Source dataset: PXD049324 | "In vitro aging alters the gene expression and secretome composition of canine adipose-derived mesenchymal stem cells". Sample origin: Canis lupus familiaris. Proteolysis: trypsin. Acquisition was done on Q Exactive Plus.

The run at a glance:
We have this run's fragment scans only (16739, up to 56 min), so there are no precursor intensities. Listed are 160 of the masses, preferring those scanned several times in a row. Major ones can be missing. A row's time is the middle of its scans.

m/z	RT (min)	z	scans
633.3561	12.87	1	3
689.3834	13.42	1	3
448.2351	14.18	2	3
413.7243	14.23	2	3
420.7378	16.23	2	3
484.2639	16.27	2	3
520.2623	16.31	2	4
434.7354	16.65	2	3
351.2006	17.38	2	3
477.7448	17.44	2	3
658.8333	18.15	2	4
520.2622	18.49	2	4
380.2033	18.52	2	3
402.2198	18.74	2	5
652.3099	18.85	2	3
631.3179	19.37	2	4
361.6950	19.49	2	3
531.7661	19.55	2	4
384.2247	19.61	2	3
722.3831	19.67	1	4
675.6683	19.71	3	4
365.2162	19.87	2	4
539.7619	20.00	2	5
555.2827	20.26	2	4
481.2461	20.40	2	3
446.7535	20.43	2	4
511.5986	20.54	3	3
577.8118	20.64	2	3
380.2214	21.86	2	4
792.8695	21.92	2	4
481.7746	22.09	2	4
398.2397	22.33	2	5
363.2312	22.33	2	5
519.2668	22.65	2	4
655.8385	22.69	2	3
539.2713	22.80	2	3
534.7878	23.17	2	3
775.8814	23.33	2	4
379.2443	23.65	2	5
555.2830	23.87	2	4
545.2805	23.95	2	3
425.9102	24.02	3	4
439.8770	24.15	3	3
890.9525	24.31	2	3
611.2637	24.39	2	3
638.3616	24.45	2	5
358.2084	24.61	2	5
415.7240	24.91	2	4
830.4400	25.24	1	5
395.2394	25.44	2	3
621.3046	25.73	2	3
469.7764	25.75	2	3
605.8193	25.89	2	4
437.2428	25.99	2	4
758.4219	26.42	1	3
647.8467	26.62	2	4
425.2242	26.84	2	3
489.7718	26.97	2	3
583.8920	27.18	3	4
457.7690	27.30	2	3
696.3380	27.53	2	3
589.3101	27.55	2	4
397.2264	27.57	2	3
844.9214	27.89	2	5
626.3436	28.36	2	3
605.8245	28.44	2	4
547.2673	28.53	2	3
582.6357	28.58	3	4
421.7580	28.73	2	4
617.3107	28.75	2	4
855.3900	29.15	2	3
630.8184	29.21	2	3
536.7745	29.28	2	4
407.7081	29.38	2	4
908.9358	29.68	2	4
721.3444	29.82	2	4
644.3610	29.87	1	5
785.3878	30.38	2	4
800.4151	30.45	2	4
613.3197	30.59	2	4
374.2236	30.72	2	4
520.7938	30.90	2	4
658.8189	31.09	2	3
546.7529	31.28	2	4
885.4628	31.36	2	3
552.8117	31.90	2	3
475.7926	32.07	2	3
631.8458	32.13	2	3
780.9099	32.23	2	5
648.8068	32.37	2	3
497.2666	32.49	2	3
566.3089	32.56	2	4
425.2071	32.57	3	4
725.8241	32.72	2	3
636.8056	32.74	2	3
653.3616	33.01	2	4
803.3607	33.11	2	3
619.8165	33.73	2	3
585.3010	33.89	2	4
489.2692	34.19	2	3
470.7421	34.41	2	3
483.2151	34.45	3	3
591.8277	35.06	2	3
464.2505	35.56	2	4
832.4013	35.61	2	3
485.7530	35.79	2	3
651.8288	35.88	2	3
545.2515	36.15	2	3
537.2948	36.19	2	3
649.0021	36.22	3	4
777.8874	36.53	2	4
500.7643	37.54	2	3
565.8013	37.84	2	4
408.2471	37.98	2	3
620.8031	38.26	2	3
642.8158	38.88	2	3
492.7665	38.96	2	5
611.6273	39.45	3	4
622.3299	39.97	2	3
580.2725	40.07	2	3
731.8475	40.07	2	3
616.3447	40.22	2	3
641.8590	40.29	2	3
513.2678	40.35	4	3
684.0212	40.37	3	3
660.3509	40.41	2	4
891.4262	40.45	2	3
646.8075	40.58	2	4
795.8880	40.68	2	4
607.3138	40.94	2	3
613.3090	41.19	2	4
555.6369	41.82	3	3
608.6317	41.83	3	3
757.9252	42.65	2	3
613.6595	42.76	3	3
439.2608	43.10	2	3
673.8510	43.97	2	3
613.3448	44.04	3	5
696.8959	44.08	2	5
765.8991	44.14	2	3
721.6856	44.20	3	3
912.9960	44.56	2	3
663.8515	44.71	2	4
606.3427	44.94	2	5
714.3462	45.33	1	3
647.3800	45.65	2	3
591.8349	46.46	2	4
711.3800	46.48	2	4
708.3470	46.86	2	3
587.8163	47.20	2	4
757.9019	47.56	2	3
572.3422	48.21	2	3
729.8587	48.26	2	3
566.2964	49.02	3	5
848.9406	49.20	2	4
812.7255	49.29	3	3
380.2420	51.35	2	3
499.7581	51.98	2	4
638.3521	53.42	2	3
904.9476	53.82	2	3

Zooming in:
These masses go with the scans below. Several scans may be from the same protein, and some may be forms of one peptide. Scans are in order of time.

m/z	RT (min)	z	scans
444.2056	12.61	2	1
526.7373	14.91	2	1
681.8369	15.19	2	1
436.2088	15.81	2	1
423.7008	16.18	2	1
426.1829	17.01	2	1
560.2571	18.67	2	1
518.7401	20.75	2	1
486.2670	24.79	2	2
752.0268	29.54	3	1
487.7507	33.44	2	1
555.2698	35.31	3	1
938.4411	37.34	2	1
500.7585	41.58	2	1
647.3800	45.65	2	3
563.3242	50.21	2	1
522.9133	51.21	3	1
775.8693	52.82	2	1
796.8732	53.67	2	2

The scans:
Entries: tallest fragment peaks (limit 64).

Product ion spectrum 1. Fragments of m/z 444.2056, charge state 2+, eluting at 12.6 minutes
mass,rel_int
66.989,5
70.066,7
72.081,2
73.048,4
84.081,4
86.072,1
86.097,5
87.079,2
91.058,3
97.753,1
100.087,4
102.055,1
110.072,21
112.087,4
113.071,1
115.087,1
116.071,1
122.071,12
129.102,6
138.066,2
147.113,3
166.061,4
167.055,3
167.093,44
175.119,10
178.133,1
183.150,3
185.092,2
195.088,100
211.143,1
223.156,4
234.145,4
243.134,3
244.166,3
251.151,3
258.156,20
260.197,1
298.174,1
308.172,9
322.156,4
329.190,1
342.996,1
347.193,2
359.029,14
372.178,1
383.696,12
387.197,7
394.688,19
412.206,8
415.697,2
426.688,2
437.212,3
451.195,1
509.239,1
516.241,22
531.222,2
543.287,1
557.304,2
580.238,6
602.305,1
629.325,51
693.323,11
Best hit: GHLEEM(+15.99)R
Confidence: 99%
Source protein: Apolipoprotein E (APOE, P18649)
Peak labels:
195.088	b2
629.325	y5-CH4SO
167.093	a2
516.241	y4-CH4SO
110.072	immonium H
258.156	y2-CH4SO
383.696	y6-CH4SO++
693.323	y5
175.119	y1
308.172	b3
412.206	prec-CH4SO++
387.197	y3-CH4SO
580.238	y4
86.097	immonium L/I
322.156	y2
223.156	int. HL-CO
112.087	immonium R-NH3
243.134	int. LE
251.151	int. HL
437.212	b4
415.697	y6++
451.195	y3
372.178	int. LEE
102.055	immonium E
509.239	int. HLEE

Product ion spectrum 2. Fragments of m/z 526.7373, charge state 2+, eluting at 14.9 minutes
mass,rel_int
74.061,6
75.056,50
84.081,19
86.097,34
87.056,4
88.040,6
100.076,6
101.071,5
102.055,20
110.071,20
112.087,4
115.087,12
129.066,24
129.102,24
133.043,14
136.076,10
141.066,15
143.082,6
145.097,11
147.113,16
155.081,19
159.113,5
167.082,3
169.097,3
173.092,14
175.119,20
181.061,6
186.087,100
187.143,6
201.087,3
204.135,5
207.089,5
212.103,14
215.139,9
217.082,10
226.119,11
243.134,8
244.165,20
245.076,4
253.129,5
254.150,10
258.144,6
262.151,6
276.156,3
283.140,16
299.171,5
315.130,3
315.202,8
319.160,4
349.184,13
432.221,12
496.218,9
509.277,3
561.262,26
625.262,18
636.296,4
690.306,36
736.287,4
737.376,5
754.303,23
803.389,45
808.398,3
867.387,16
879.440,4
Best hit: GQLEEM(+15.99)SSR
Confidence: 99%
Source protein: Apolipoprotein E (APOE, P18649)
Peak labels:
186.087	b2
803.389	y7-CH4SO
690.306	y6-CH4SO
86.097	immonium L/I
561.262	y5-CH4SO
754.303	y6
102.055	immonium E
175.119	y1
625.262	y5
867.387	y7
349.184	y3
432.221	y4-CH4SO
496.218	y4
262.151	y2
101.071	immonium Q
299.171	b3
736.287	y6-H2O
112.087	immonium R-NH3

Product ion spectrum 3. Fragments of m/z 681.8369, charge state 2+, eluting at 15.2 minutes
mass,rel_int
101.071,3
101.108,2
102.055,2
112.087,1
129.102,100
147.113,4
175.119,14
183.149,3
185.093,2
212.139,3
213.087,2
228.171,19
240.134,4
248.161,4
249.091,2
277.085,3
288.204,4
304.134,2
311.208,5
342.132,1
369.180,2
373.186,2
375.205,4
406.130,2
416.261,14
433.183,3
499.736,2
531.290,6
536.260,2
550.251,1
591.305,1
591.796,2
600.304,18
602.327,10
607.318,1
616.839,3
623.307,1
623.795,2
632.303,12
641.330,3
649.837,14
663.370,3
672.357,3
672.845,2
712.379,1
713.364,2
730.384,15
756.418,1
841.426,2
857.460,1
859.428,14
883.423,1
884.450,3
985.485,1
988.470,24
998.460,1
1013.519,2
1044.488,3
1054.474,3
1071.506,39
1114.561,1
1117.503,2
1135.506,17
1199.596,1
Best hit: VKM(+15.99)EEQADQIR
Confidence: 99%
Source protein: Apolipoprotein E (APOE, P18649)
Peak labels:
1071.506	y9-CH4SO
988.470	y8
228.171	b2
600.304	y10-CH4SO++
1135.506	y9
730.384	y6
649.837	prec-CH4SO++
416.261	y3
859.428	y7
175.119	y1
632.303	y10++
602.327	y5
531.290	y4
311.208	b3-CH4SO
375.205	b3
288.204	y2
101.071	immonium Q
623.795	y10-NH3++
102.055	immonium E
406.130	int. M(+15.99)EE
713.364	y6-NH3
101.108	immonium K
1117.503	y9-H2O
112.087	immonium R-NH3
1199.596	y10-CH4SO
712.379	y6-H2O

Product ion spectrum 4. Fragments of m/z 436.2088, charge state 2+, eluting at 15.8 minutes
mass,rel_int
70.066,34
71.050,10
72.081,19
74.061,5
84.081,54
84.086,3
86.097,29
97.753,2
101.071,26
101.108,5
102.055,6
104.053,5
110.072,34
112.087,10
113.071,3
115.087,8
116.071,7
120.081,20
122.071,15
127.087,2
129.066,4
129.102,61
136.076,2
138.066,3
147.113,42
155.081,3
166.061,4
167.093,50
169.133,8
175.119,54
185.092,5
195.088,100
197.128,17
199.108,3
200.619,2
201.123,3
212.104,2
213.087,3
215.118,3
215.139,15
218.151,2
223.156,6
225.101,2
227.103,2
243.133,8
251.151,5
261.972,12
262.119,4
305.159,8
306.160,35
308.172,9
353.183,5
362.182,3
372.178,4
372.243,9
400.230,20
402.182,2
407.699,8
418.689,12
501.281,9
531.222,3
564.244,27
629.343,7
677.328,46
Against scan 1, the neutral mass is about 15.99 Da lighter. Shared peaks include that scan's b2, b3 and y1. Moved by the same mass, divided by the ion's charge: that scan's y2 to 306.160, y4 to 564.244, y5 to 677.328, y6++ to 407.699.
Best hit: GHLEEMR
Confidence: 90%
Source protein: Apolipoprotein E (APOE, P18649)
Peak labels:
195.088	b2
175.119	y1
167.093	a2
677.328	y5
306.160	y2
110.072	immonium H
86.097	immonium L/I
564.244	y4
215.139	int. LE-CO
112.087	immonium R-NH3
308.172	b3
407.699	y6++
243.133	int. LE
102.055	immonium E
223.156	int. HL-CO
104.053	immonium M
251.151	int. HL
372.178	int. LEE

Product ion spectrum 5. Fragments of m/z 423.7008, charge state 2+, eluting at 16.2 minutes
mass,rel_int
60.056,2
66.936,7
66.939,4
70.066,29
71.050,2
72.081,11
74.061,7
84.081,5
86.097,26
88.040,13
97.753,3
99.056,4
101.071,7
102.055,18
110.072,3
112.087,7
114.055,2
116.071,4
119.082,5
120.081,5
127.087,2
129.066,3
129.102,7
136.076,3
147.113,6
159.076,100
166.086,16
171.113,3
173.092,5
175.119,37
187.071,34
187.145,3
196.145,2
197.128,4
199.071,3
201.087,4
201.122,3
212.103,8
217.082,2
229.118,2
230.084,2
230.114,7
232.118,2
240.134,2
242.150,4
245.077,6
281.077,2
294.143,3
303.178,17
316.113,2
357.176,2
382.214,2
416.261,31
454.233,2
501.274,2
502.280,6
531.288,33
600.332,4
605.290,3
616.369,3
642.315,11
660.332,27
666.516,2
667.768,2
Best hit: DAEDLQR
Confidence: 95%
Source protein: Apolipoprotein E (APOE, P18649)
Peak labels:
159.076	a2
175.119	y1
187.071	b2
531.288	y4
416.261	y3
660.332	y5
86.097	immonium L/I
102.055	immonium E
303.178	y2
88.040	a1
642.315	y5-H2O
112.087	immonium R-NH3
101.071	immonium Q
245.077	int. ED
173.092	int. AE-CO
242.150	int. LQ
201.087	int. AE
201.122	int. DL-CO
357.176	int. DLQ
229.118	int. DL
217.082	int. ED-CO
316.113	b3

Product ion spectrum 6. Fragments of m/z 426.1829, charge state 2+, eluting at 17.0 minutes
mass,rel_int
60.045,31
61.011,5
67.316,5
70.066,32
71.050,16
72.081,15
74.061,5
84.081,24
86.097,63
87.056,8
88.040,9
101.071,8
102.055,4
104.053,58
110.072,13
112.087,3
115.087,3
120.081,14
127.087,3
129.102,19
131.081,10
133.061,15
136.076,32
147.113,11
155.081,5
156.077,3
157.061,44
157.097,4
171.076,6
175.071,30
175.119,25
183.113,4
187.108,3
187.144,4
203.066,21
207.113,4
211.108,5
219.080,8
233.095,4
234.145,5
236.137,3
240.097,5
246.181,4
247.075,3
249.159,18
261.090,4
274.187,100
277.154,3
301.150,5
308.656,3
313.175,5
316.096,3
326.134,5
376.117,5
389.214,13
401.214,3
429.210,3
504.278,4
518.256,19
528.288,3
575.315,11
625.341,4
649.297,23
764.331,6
Best hit: SDMEDVR
Confidence: 99%
Source protein: Apolipoprotein E (APOE, P18649)
Peak labels:
274.187	y2
104.053	immonium M
60.045	a1
175.071	a2
175.119	y1
649.297	y5
203.066	b2
518.256	y4
72.081	immonium V
389.214	y3
88.040	immonium D
219.080	int. DM-CO
376.117	int. DME
261.090	int. ME
233.095	int. ME-CO
102.055	immonium E
316.096	b3-H2O
112.087	immonium R-NH3
247.075	int. DM

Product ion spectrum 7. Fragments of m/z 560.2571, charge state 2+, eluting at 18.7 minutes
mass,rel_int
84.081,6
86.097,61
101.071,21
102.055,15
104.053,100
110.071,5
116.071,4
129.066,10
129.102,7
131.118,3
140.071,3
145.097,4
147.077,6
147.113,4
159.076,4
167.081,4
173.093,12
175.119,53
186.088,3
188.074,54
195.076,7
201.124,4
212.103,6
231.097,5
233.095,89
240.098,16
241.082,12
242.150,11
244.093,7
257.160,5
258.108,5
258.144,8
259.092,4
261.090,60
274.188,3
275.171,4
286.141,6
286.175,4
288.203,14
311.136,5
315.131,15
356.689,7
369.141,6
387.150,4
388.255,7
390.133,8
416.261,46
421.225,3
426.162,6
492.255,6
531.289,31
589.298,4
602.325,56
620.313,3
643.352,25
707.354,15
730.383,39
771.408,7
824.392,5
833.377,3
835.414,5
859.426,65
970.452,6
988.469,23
Relative to scan 3, this peptide measures about 243.16 Da lighter. Recurring here: scan 3's y1, y2, y3, y4, y5, y6, y7 and y8.
Best hit: MEEQADQIR
Confidence: 99%
Source protein: Apolipoprotein E (APOE, P18649)
Peak labels:
104.053	immonium M
233.095	a2
859.426	y7
86.097	immonium L/I
261.090	b2
602.325	y5
175.119	y1
416.261	y3
730.383	y6
531.289	y4
988.469	y8
101.071	immonium Q
240.098	int. EQ-H2O
315.131	int. QAD
102.055	immonium E
288.203	y2
241.082	int. EE-H2O
242.150	int. QI
390.133	b3
244.093	int. DQ
356.689	y6-H2O++
970.452	y8-H2O
369.141	int. EEQ-H2O
258.108	int. EQ
231.097	int. EE-CO
259.092	int. EE
387.150	int. EEQ

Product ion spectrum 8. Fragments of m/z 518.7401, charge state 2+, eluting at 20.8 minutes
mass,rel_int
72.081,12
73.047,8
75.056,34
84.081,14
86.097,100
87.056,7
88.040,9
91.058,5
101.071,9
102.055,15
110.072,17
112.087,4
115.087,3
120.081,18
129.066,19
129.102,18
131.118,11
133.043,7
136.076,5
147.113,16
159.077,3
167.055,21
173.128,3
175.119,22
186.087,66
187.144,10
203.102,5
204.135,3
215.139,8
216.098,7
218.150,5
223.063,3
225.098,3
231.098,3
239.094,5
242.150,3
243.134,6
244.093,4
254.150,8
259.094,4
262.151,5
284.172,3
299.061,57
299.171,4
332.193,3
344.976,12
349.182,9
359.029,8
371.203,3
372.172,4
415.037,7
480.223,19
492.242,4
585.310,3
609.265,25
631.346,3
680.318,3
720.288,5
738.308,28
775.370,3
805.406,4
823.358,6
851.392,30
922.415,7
Compared with scan 2, the neutral mass is about 15.99 Da lighter. The peaks in common include that scan's b2, b3, y1, y2 and y3. Moved by the same mass: scan 2's y4 to 480.223, y5 to 609.265, y6 to 738.308, y7 to 851.392.
Best hit: GQLEEMSSR
Confidence: 99%
Source protein: Apolipoprotein E (APOE, P18649)
Peak labels:
86.097	immonium L/I
186.087	b2
851.392	y7
738.308	y6
609.265	y5
175.119	y1
480.223	y4
102.055	immonium E
349.182	y3
101.071	immonium Q
215.139	int. LE-CO
243.134	int. LE
262.151	y2
259.094	int. EE
112.087	immonium R-NH3
299.171	b3
231.098	int. EE-CO
242.150	int. QL

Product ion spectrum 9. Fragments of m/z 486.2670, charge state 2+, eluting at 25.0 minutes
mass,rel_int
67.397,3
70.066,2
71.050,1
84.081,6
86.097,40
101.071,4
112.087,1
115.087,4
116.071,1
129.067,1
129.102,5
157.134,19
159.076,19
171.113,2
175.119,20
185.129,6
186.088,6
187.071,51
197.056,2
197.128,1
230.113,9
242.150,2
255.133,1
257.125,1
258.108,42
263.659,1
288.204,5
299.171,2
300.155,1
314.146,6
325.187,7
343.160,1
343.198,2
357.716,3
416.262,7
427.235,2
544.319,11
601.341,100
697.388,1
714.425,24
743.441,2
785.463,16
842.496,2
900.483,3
Best hit: ADALGQQLR
Confidence: 99%
Source protein: Apolipoprotein E (APOE, P18649)
Peak labels:
601.341	y5
187.071	b2
258.108	b3
86.097	immonium L/I
714.425	y6
175.119	y1
159.076	a2
157.134	int. AL-CO
785.463	y7
544.319	y4
230.113	a3
416.262	y3
314.146	int. GQQ
185.129	int. AL
186.088	int. GQ
288.204	y2
101.071	immonium Q
900.483	y8
357.716	y6++
171.113	int. LG
242.150	int. QL
299.171	int. LGQ
257.125	int. QQ
112.087	immonium R-NH3
300.155	int. DAL

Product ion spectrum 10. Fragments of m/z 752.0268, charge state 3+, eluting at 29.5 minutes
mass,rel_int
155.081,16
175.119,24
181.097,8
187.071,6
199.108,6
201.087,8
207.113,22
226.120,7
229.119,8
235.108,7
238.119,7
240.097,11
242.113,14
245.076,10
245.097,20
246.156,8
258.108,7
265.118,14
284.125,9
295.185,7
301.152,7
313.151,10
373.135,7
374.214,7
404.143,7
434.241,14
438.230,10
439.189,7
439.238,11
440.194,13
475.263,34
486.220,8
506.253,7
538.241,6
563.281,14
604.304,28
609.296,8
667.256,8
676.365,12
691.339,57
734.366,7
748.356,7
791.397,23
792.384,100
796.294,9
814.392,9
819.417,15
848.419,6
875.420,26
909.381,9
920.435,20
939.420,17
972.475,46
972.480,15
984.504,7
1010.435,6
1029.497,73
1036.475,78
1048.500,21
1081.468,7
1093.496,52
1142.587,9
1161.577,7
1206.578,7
Best hit: AYKAELDEQLGPM(+15.99)TSETQAR
Confidence: 99%
Source protein: Apolipoprotein E (APOE, P18649)
Peak labels:
792.384	y7
1036.475	y9
1029.497	y10-CH4SO
691.339	y6
1093.496	y10
972.475	y9-CH4SO
475.263	y4
604.304	y5
875.420	y8-CH4SO
175.119	y1
791.397	b7
207.113	a2
1048.500	b9
245.097	int. PM(+15.99)
920.435	b8
939.420	y8
155.081	int. GP
563.281	b5
434.241	b4
676.365	b6
240.097	int. EQ-H2O
245.076	int. DE
1142.587	y11-CH4SO
246.156	y2
486.220	int. LDEQ
229.119	int. LD
201.087	int. AE
1206.578	y11
258.108	int. EQ
374.214	y3
301.152	int. TQA
1161.577	b10
235.108	b2
373.135	int. DEQ
538.241	y10-H2O++

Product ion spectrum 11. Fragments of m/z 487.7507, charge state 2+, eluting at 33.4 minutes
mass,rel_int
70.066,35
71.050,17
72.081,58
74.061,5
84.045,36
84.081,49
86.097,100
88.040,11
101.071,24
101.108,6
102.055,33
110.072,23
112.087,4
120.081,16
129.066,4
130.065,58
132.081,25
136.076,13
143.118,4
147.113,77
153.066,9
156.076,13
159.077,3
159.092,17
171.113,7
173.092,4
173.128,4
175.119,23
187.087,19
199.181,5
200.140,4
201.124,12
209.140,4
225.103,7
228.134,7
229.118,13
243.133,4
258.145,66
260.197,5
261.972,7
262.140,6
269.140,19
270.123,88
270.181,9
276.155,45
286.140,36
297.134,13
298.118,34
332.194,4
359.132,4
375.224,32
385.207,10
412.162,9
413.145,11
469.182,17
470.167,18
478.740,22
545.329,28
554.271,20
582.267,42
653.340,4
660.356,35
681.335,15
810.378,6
Best hit: QWDGLVEK
Confidence: 98%
Source protein: Apolipoprotein E (APOE, P18649)
Peak labels:
86.097	immonium L/I
147.113	y1
258.145	y2-H2O
72.081	immonium V
84.081	immonium K-NH3
276.155	y2
582.267	b5-H2O
84.045	immonium E-H2O
286.140	int. DGL
660.356	y6
298.118	b2-NH3
102.055	immonium E
375.224	y3
545.329	y5
101.071	a1
478.740	prec-H2O++
470.167	b4-NH3
469.182	b4-H2O
159.092	immonium W
681.335	b6-H2O
297.134	b2-H2O
229.118	int. VE
201.124	int. VE-CO
88.040	immonium D
413.145	b3-NH3
385.207	int. DGLV
270.181	int. GLV
412.162	b3-H2O
171.113	int. GL
810.378	b7-H2O
101.108	immonium K
143.118	int. GL-CO

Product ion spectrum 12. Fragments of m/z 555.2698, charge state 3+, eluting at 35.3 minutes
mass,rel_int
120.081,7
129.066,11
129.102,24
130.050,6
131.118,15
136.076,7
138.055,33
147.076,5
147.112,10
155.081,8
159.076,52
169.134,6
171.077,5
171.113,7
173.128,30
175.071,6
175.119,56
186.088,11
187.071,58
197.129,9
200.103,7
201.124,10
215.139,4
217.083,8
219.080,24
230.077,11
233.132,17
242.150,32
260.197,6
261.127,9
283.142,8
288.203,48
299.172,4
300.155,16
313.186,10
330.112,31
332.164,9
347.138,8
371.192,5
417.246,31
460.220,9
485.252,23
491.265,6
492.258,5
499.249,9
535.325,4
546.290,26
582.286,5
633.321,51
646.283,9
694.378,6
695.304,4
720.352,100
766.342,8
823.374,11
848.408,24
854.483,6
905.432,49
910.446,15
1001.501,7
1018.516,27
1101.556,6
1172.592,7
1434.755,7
Best hit: GELQAM(+15.99)LGQSSEELR
Confidence: 99%
Source protein: Apolipoprotein E (APOE, P18649)
Peak labels:
720.352	y6
187.071	b2
175.119	y1
159.076	a2
633.321	y5
905.432	y8
288.203	y2
242.150	int. LQ
417.246	y3
1018.516	y9
546.290	y4
848.408	y7
219.080	int. AM(+15.99)
233.132	int. M(+15.99)L-CO
300.155	b3
186.088	int. GQ
313.186	int. LQA
499.249	b5
332.164	int. AM(+15.99)L
460.220	int. LQAM(+15.99)
261.127	int. M(+15.99)L
646.283	b6
217.083	int. SE
347.138	int. QAM(+15.99)
200.103	int. QA
1172.592	y11-CH4SO
171.113	int. LG
175.071	int. SS
1101.556	y10-CH4SO
147.076	int. SS-CO
582.286	b6-CH4SO
371.192	int. ELQ
299.172	int. LGQ

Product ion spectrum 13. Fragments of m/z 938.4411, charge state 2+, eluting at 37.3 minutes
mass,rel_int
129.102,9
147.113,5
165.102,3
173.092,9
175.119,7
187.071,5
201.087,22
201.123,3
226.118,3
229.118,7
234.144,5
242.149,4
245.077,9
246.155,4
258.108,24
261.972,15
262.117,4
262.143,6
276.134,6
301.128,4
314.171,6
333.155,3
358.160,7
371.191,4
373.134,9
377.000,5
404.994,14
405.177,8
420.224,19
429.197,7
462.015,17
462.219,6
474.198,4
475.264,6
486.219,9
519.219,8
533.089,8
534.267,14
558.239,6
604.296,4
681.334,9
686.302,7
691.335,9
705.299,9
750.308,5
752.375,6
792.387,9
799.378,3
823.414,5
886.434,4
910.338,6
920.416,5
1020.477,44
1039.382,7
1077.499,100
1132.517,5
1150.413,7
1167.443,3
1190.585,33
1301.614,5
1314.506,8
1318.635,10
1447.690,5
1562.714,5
Against scan 10, the neutral mass is about 378.19 Da lighter. Shared peaks include scan 10's y1, y2, y4, y5, y6 and y7.
Best hit: AELDEQLGPMTSETQAR
Confidence: 99%
Source protein: Apolipoprotein E (APOE, P18649)
Peak labels:
1077.499	y10
1020.477	y9
1190.585	y11
258.108	int. EQ
201.087	b2
1318.635	y12
486.219	int. LDEQ
691.335	y6
173.092	a2
792.387	y7
373.134	int. DEQ
245.077	int. DE
429.197	b4
175.119	y1
686.302	b6
229.118	int. LD
358.160	int. ELD
475.264	y4
558.239	b5
314.171	b3
462.219	y8++
1562.714	y14
1447.690	y13
1301.614	y12-NH3
242.149	int. QL
604.296	y5
246.155	y2
371.191	int. EQL
799.378	b7
201.123	int. LD-CO

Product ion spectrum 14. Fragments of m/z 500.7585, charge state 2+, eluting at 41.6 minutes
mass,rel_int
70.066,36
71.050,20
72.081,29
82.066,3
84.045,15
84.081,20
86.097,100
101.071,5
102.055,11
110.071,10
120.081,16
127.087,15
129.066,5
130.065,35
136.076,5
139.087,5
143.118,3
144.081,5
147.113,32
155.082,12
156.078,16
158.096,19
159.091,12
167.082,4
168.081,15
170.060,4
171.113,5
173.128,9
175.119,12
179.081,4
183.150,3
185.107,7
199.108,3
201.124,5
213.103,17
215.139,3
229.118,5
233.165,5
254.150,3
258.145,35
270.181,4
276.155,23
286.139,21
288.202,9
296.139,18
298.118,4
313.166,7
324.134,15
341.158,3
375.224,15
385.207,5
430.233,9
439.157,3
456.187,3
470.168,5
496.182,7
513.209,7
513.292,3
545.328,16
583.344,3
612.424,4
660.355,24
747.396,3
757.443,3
Relative to scan 11, the neutral mass is about 26.02 Da heavier. Shared peaks include scan 11's y1, y2, y3, y5 and y6.
Best hit: (+26.02)-QWDGLVEK
Confidence: 85%
Source protein: Apolipoprotein E (APOE, P18649)
Peak labels:
86.097	immonium L/I
258.145	y2-H2O
147.113	y1
72.081	immonium V
660.355	y6
276.155	y2
286.139	int. DGL
84.081	immonium K-NH3
545.328	y5
84.045	immonium E-H2O
324.134	b2-NH3
127.087	a1
375.224	y3
155.082	b1
159.091	immonium W
102.055	immonium E
313.166	a2
496.182	b4-NH3
513.209	b4
101.071	immonium Q
385.207	int. DGLV
201.124	int. VE-CO
171.113	int. GL
229.118	int. VE
270.181	int. GLV
143.118	int. GL-CO
341.158	b2
439.157	b3-NH3
456.187	b3

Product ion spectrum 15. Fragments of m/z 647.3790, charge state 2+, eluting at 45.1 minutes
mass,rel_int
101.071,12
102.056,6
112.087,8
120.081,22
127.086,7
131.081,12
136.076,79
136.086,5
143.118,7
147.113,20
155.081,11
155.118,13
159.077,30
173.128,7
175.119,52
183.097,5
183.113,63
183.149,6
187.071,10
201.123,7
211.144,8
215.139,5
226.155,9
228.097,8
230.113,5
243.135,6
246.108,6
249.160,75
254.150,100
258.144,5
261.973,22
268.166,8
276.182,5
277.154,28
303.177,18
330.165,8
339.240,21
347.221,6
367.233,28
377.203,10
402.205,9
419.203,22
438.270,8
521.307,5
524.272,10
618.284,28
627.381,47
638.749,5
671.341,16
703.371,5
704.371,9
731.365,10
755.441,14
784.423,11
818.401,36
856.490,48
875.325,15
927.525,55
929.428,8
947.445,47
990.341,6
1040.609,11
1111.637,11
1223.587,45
Best hit: (+26.02)-VGALATQPLLER
Confidence: 85%
Source protein: Apolipoprotein E (APOE, P18649)
Peak labels:
254.150	b3
183.113	b2
927.525	y8
175.119	y1
856.490	y7
627.381	y5
367.233	b4
339.240	a4
755.441	y6
155.118	a2
101.071	immonium Q
1040.609	y9
1111.637	y10
226.155	a3
438.270	b5
112.087	immonium R-NH3
102.056	immonium E
521.307	b6-H2O

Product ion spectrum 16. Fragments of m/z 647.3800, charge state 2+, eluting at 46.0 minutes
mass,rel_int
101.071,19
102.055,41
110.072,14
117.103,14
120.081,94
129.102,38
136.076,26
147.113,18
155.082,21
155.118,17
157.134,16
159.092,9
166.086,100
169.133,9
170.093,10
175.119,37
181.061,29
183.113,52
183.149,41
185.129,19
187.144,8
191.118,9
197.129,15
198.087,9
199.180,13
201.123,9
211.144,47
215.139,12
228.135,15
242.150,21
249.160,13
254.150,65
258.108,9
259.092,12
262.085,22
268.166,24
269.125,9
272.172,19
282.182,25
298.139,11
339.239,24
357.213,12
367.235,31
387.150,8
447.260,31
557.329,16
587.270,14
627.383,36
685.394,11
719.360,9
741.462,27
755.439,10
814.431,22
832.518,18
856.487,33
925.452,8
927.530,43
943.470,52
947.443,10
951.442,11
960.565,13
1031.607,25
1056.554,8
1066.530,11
The same precursor as scan 15. The peaks in common include that scan's b2, b3, b4, y1, y5, y6, y7 and y8.
Best hit: (+26.02)-VGALATQPLLER
Confidence: 85%
Source protein: Apolipoprotein E (APOE, P18649)
Peak labels:
254.150	b3
183.113	b2
927.530	y8
102.055	immonium E
175.119	y1
627.383	y5
856.487	y7
367.235	b4
339.239	a4
242.150	int. GAL
101.071	immonium Q
155.118	a2
357.213	int. ALAT
755.439	y6

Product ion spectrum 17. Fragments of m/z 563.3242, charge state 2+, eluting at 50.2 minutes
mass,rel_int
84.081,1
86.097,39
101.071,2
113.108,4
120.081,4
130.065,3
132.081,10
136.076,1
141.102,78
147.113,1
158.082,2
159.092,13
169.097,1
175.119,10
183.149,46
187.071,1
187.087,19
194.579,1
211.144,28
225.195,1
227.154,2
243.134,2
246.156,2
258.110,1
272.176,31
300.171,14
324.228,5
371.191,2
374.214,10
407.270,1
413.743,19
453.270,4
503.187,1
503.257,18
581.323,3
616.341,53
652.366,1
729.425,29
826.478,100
Best hit: LWPLLEQAR
Confidence: 99%
Source protein: Apolipoprotein E (APOE, P18649)
Peak labels:
826.478	y7
616.341	y5
183.149	int. PL-CO
86.097	immonium L/I
272.176	a2
729.425	y6
211.144	int. PL
413.743	y7++
503.257	y4
300.171	b2
159.092	immonium W
175.119	y1
374.214	y3
324.228	int. PLL
453.270	int. PLLE
246.156	y2
243.134	int. LE
371.191	int. LEQ
101.071	immonium Q
258.110	int. EQ
652.366	int. PLLEQA

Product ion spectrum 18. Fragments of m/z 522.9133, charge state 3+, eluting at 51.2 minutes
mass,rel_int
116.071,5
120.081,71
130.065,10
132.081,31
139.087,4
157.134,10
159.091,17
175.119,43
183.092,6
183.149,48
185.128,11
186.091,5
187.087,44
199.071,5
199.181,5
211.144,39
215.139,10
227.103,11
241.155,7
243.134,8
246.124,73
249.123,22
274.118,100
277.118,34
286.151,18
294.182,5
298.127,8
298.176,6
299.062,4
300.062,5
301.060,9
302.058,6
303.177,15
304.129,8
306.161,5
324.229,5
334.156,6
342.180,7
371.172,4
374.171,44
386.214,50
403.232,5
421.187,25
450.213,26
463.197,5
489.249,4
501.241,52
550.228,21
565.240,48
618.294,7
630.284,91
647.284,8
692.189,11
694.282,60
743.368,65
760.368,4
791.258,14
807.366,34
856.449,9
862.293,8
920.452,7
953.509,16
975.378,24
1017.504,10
Best hit: SWFEPLLEDM(+15.99)QR
Confidence: 99%
Source protein: Apolipoprotein E (APOE, P18649)
Peak labels:
274.118	b2
630.284	y5-CH4SO
246.124	a2
120.081	immonium F
743.368	y6-CH4SO
694.282	y5
501.241	y4-CH4SO
386.214	y3-CH4SO
183.149	int. PL-CO
565.240	y4
374.171	int. FEP
175.119	y1
211.144	int. PL
807.366	y6
277.118	int. FE
450.213	y3
421.187	b3
249.123	int. FE-CO
550.228	b4
286.151	y2-NH3
159.091	immonium W
953.509	y8-CH4SO
303.177	y2
227.103	int. EP
215.139	int. LE-CO
1017.504	y8
856.449	y7-CH4SO
243.134	int. LE
647.284	b5
920.452	y7
334.156	int. WF
324.229	int. PLL
306.161	int. WF-CO
463.197	int. WFE
760.368	b6

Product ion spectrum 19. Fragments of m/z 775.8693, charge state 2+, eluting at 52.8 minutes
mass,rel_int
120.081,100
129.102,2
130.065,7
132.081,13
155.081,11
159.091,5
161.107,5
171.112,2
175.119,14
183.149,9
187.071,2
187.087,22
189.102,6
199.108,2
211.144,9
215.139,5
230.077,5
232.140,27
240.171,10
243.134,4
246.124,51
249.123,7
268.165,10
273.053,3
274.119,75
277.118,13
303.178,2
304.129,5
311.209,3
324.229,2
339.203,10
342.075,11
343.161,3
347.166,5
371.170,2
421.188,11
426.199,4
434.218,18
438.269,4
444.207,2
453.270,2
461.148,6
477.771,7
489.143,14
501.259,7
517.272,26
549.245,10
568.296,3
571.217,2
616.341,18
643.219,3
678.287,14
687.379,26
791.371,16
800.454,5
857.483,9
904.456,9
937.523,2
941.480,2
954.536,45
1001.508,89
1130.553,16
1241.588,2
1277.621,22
Against scan 18, the neutral mass is about 15.99 Da lighter. Recurring here: that scan's b2, b3, y1 and y2. Moved by the same mass: that scan's y3 to 434.218, y4 to 549.245, y5 to 678.287, y6 to 791.371, y7 to 904.456.
Best hit: SWFEPLLEDMQR
Confidence: 99%
Source protein: Apolipoprotein E (APOE, P18649)
Peak labels:
120.081	immonium F
1001.508	y8
274.119	b2
246.124	a2
1277.621	y10
434.218	y3
1130.553	y9
791.371	y6
678.287	y5
175.119	y1
277.118	int. FE
421.188	b3
549.245	y4
211.144	int. PL
183.149	int. PL-CO
904.456	y7
249.123	int. FE-CO
501.259	y8++
215.139	int. LE-CO
159.091	immonium W
243.134	int. LE
568.296	int. PLLED
453.270	int. EPLL
324.229	int. PLL
303.178	y2

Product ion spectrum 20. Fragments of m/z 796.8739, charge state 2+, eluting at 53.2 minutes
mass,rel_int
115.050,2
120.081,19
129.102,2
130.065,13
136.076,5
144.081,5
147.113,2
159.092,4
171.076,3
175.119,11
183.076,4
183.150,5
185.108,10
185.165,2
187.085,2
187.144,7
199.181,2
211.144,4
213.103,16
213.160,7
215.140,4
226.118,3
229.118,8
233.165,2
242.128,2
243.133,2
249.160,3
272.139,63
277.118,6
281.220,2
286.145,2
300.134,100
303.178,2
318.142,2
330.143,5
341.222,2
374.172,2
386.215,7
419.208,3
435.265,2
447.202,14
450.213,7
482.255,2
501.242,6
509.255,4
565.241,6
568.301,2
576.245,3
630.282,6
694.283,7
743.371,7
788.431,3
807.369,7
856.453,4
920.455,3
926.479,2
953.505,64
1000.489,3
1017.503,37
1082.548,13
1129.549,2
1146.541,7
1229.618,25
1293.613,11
Against scan 18, the neutral mass is about 26.02 Da heavier. Shared peaks include that scan's y1, y2, y3, y4, y5, y6, y7 and y8. Shifted by that mass: that scan's b2 to 300.134, b3 to 447.202, b4 to 576.245.
Best hit: (+26.02)-SWFEPLLEDM(+15.99)QR
Confidence: 85%
Source protein: Apolipoprotein E (APOE, P18649)
Peak labels:
300.134	b2
953.505	y8-CH4SO
272.139	a2
1017.503	y8
1229.618	y10-CH4SO
120.081	immonium F
447.202	b3
1082.548	y9-CH4SO
1293.613	y10
175.119	y1
694.283	y5
1146.541	y9
386.215	y3-CH4SO
450.213	y3
743.371	y6-CH4SO
807.369	y6
277.118	int. FE
501.242	y4-CH4SO
630.282	y5-CH4SO
565.241	y4
183.150	int. PL-CO
159.092	immonium W
211.144	int. PL
509.255	y8++
856.453	y7-CH4SO
215.140	int. LE-CO
419.208	a3
920.455	y7
576.245	b4
568.301	int. PLLED
243.133	int. LE
303.178	y2
374.172	int. FEP

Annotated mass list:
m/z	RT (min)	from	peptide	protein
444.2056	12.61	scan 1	GHLEEM(+15.99)R	APOE
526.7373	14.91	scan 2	GQLEEM(+15.99)SSR	APOE
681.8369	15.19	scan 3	VKM(+15.99)EEQADQIR	APOE
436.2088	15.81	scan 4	GHLEEMR	APOE
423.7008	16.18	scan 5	DAEDLQR	APOE
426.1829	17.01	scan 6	SDMEDVR	APOE
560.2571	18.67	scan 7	MEEQADQIR	APOE
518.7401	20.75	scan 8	GQLEEMSSR	APOE
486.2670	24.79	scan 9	ADALGQQLR	APOE
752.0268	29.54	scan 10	AYKAELDEQLGPM(+15.99)TSETQAR	APOE
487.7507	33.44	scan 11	QWDGLVEK	APOE
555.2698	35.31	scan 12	GELQAM(+15.99)LGQSSEELR	APOE
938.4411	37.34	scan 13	AELDEQLGPMTSETQAR	APOE
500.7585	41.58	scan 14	(+26.02)-QWDGLVEK	APOE
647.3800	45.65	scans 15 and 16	(+26.02)-VGALATQPLLER	APOE
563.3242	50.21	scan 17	LWPLLEQAR	APOE
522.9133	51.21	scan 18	SWFEPLLEDM(+15.99)QR	APOE
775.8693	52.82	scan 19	SWFEPLLEDMQR	APOE
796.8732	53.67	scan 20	(+26.02)-SWFEPLLEDM(+15.99)QR	APOE

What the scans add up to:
- Scans 1, 2, 3, 4, 5, 6, 7, 8, 9, 10, 11, 12, 13, 14, 15, 16, 17, 18, 19 and 20: 14 peptides of Apolipoprotein E (APOE, P18649). These scans cover residues 97-116, 130-136, 144-158, 175-181, 205-213, 219-248, 251-257, 265-275 and 287-306 of its 323 residues.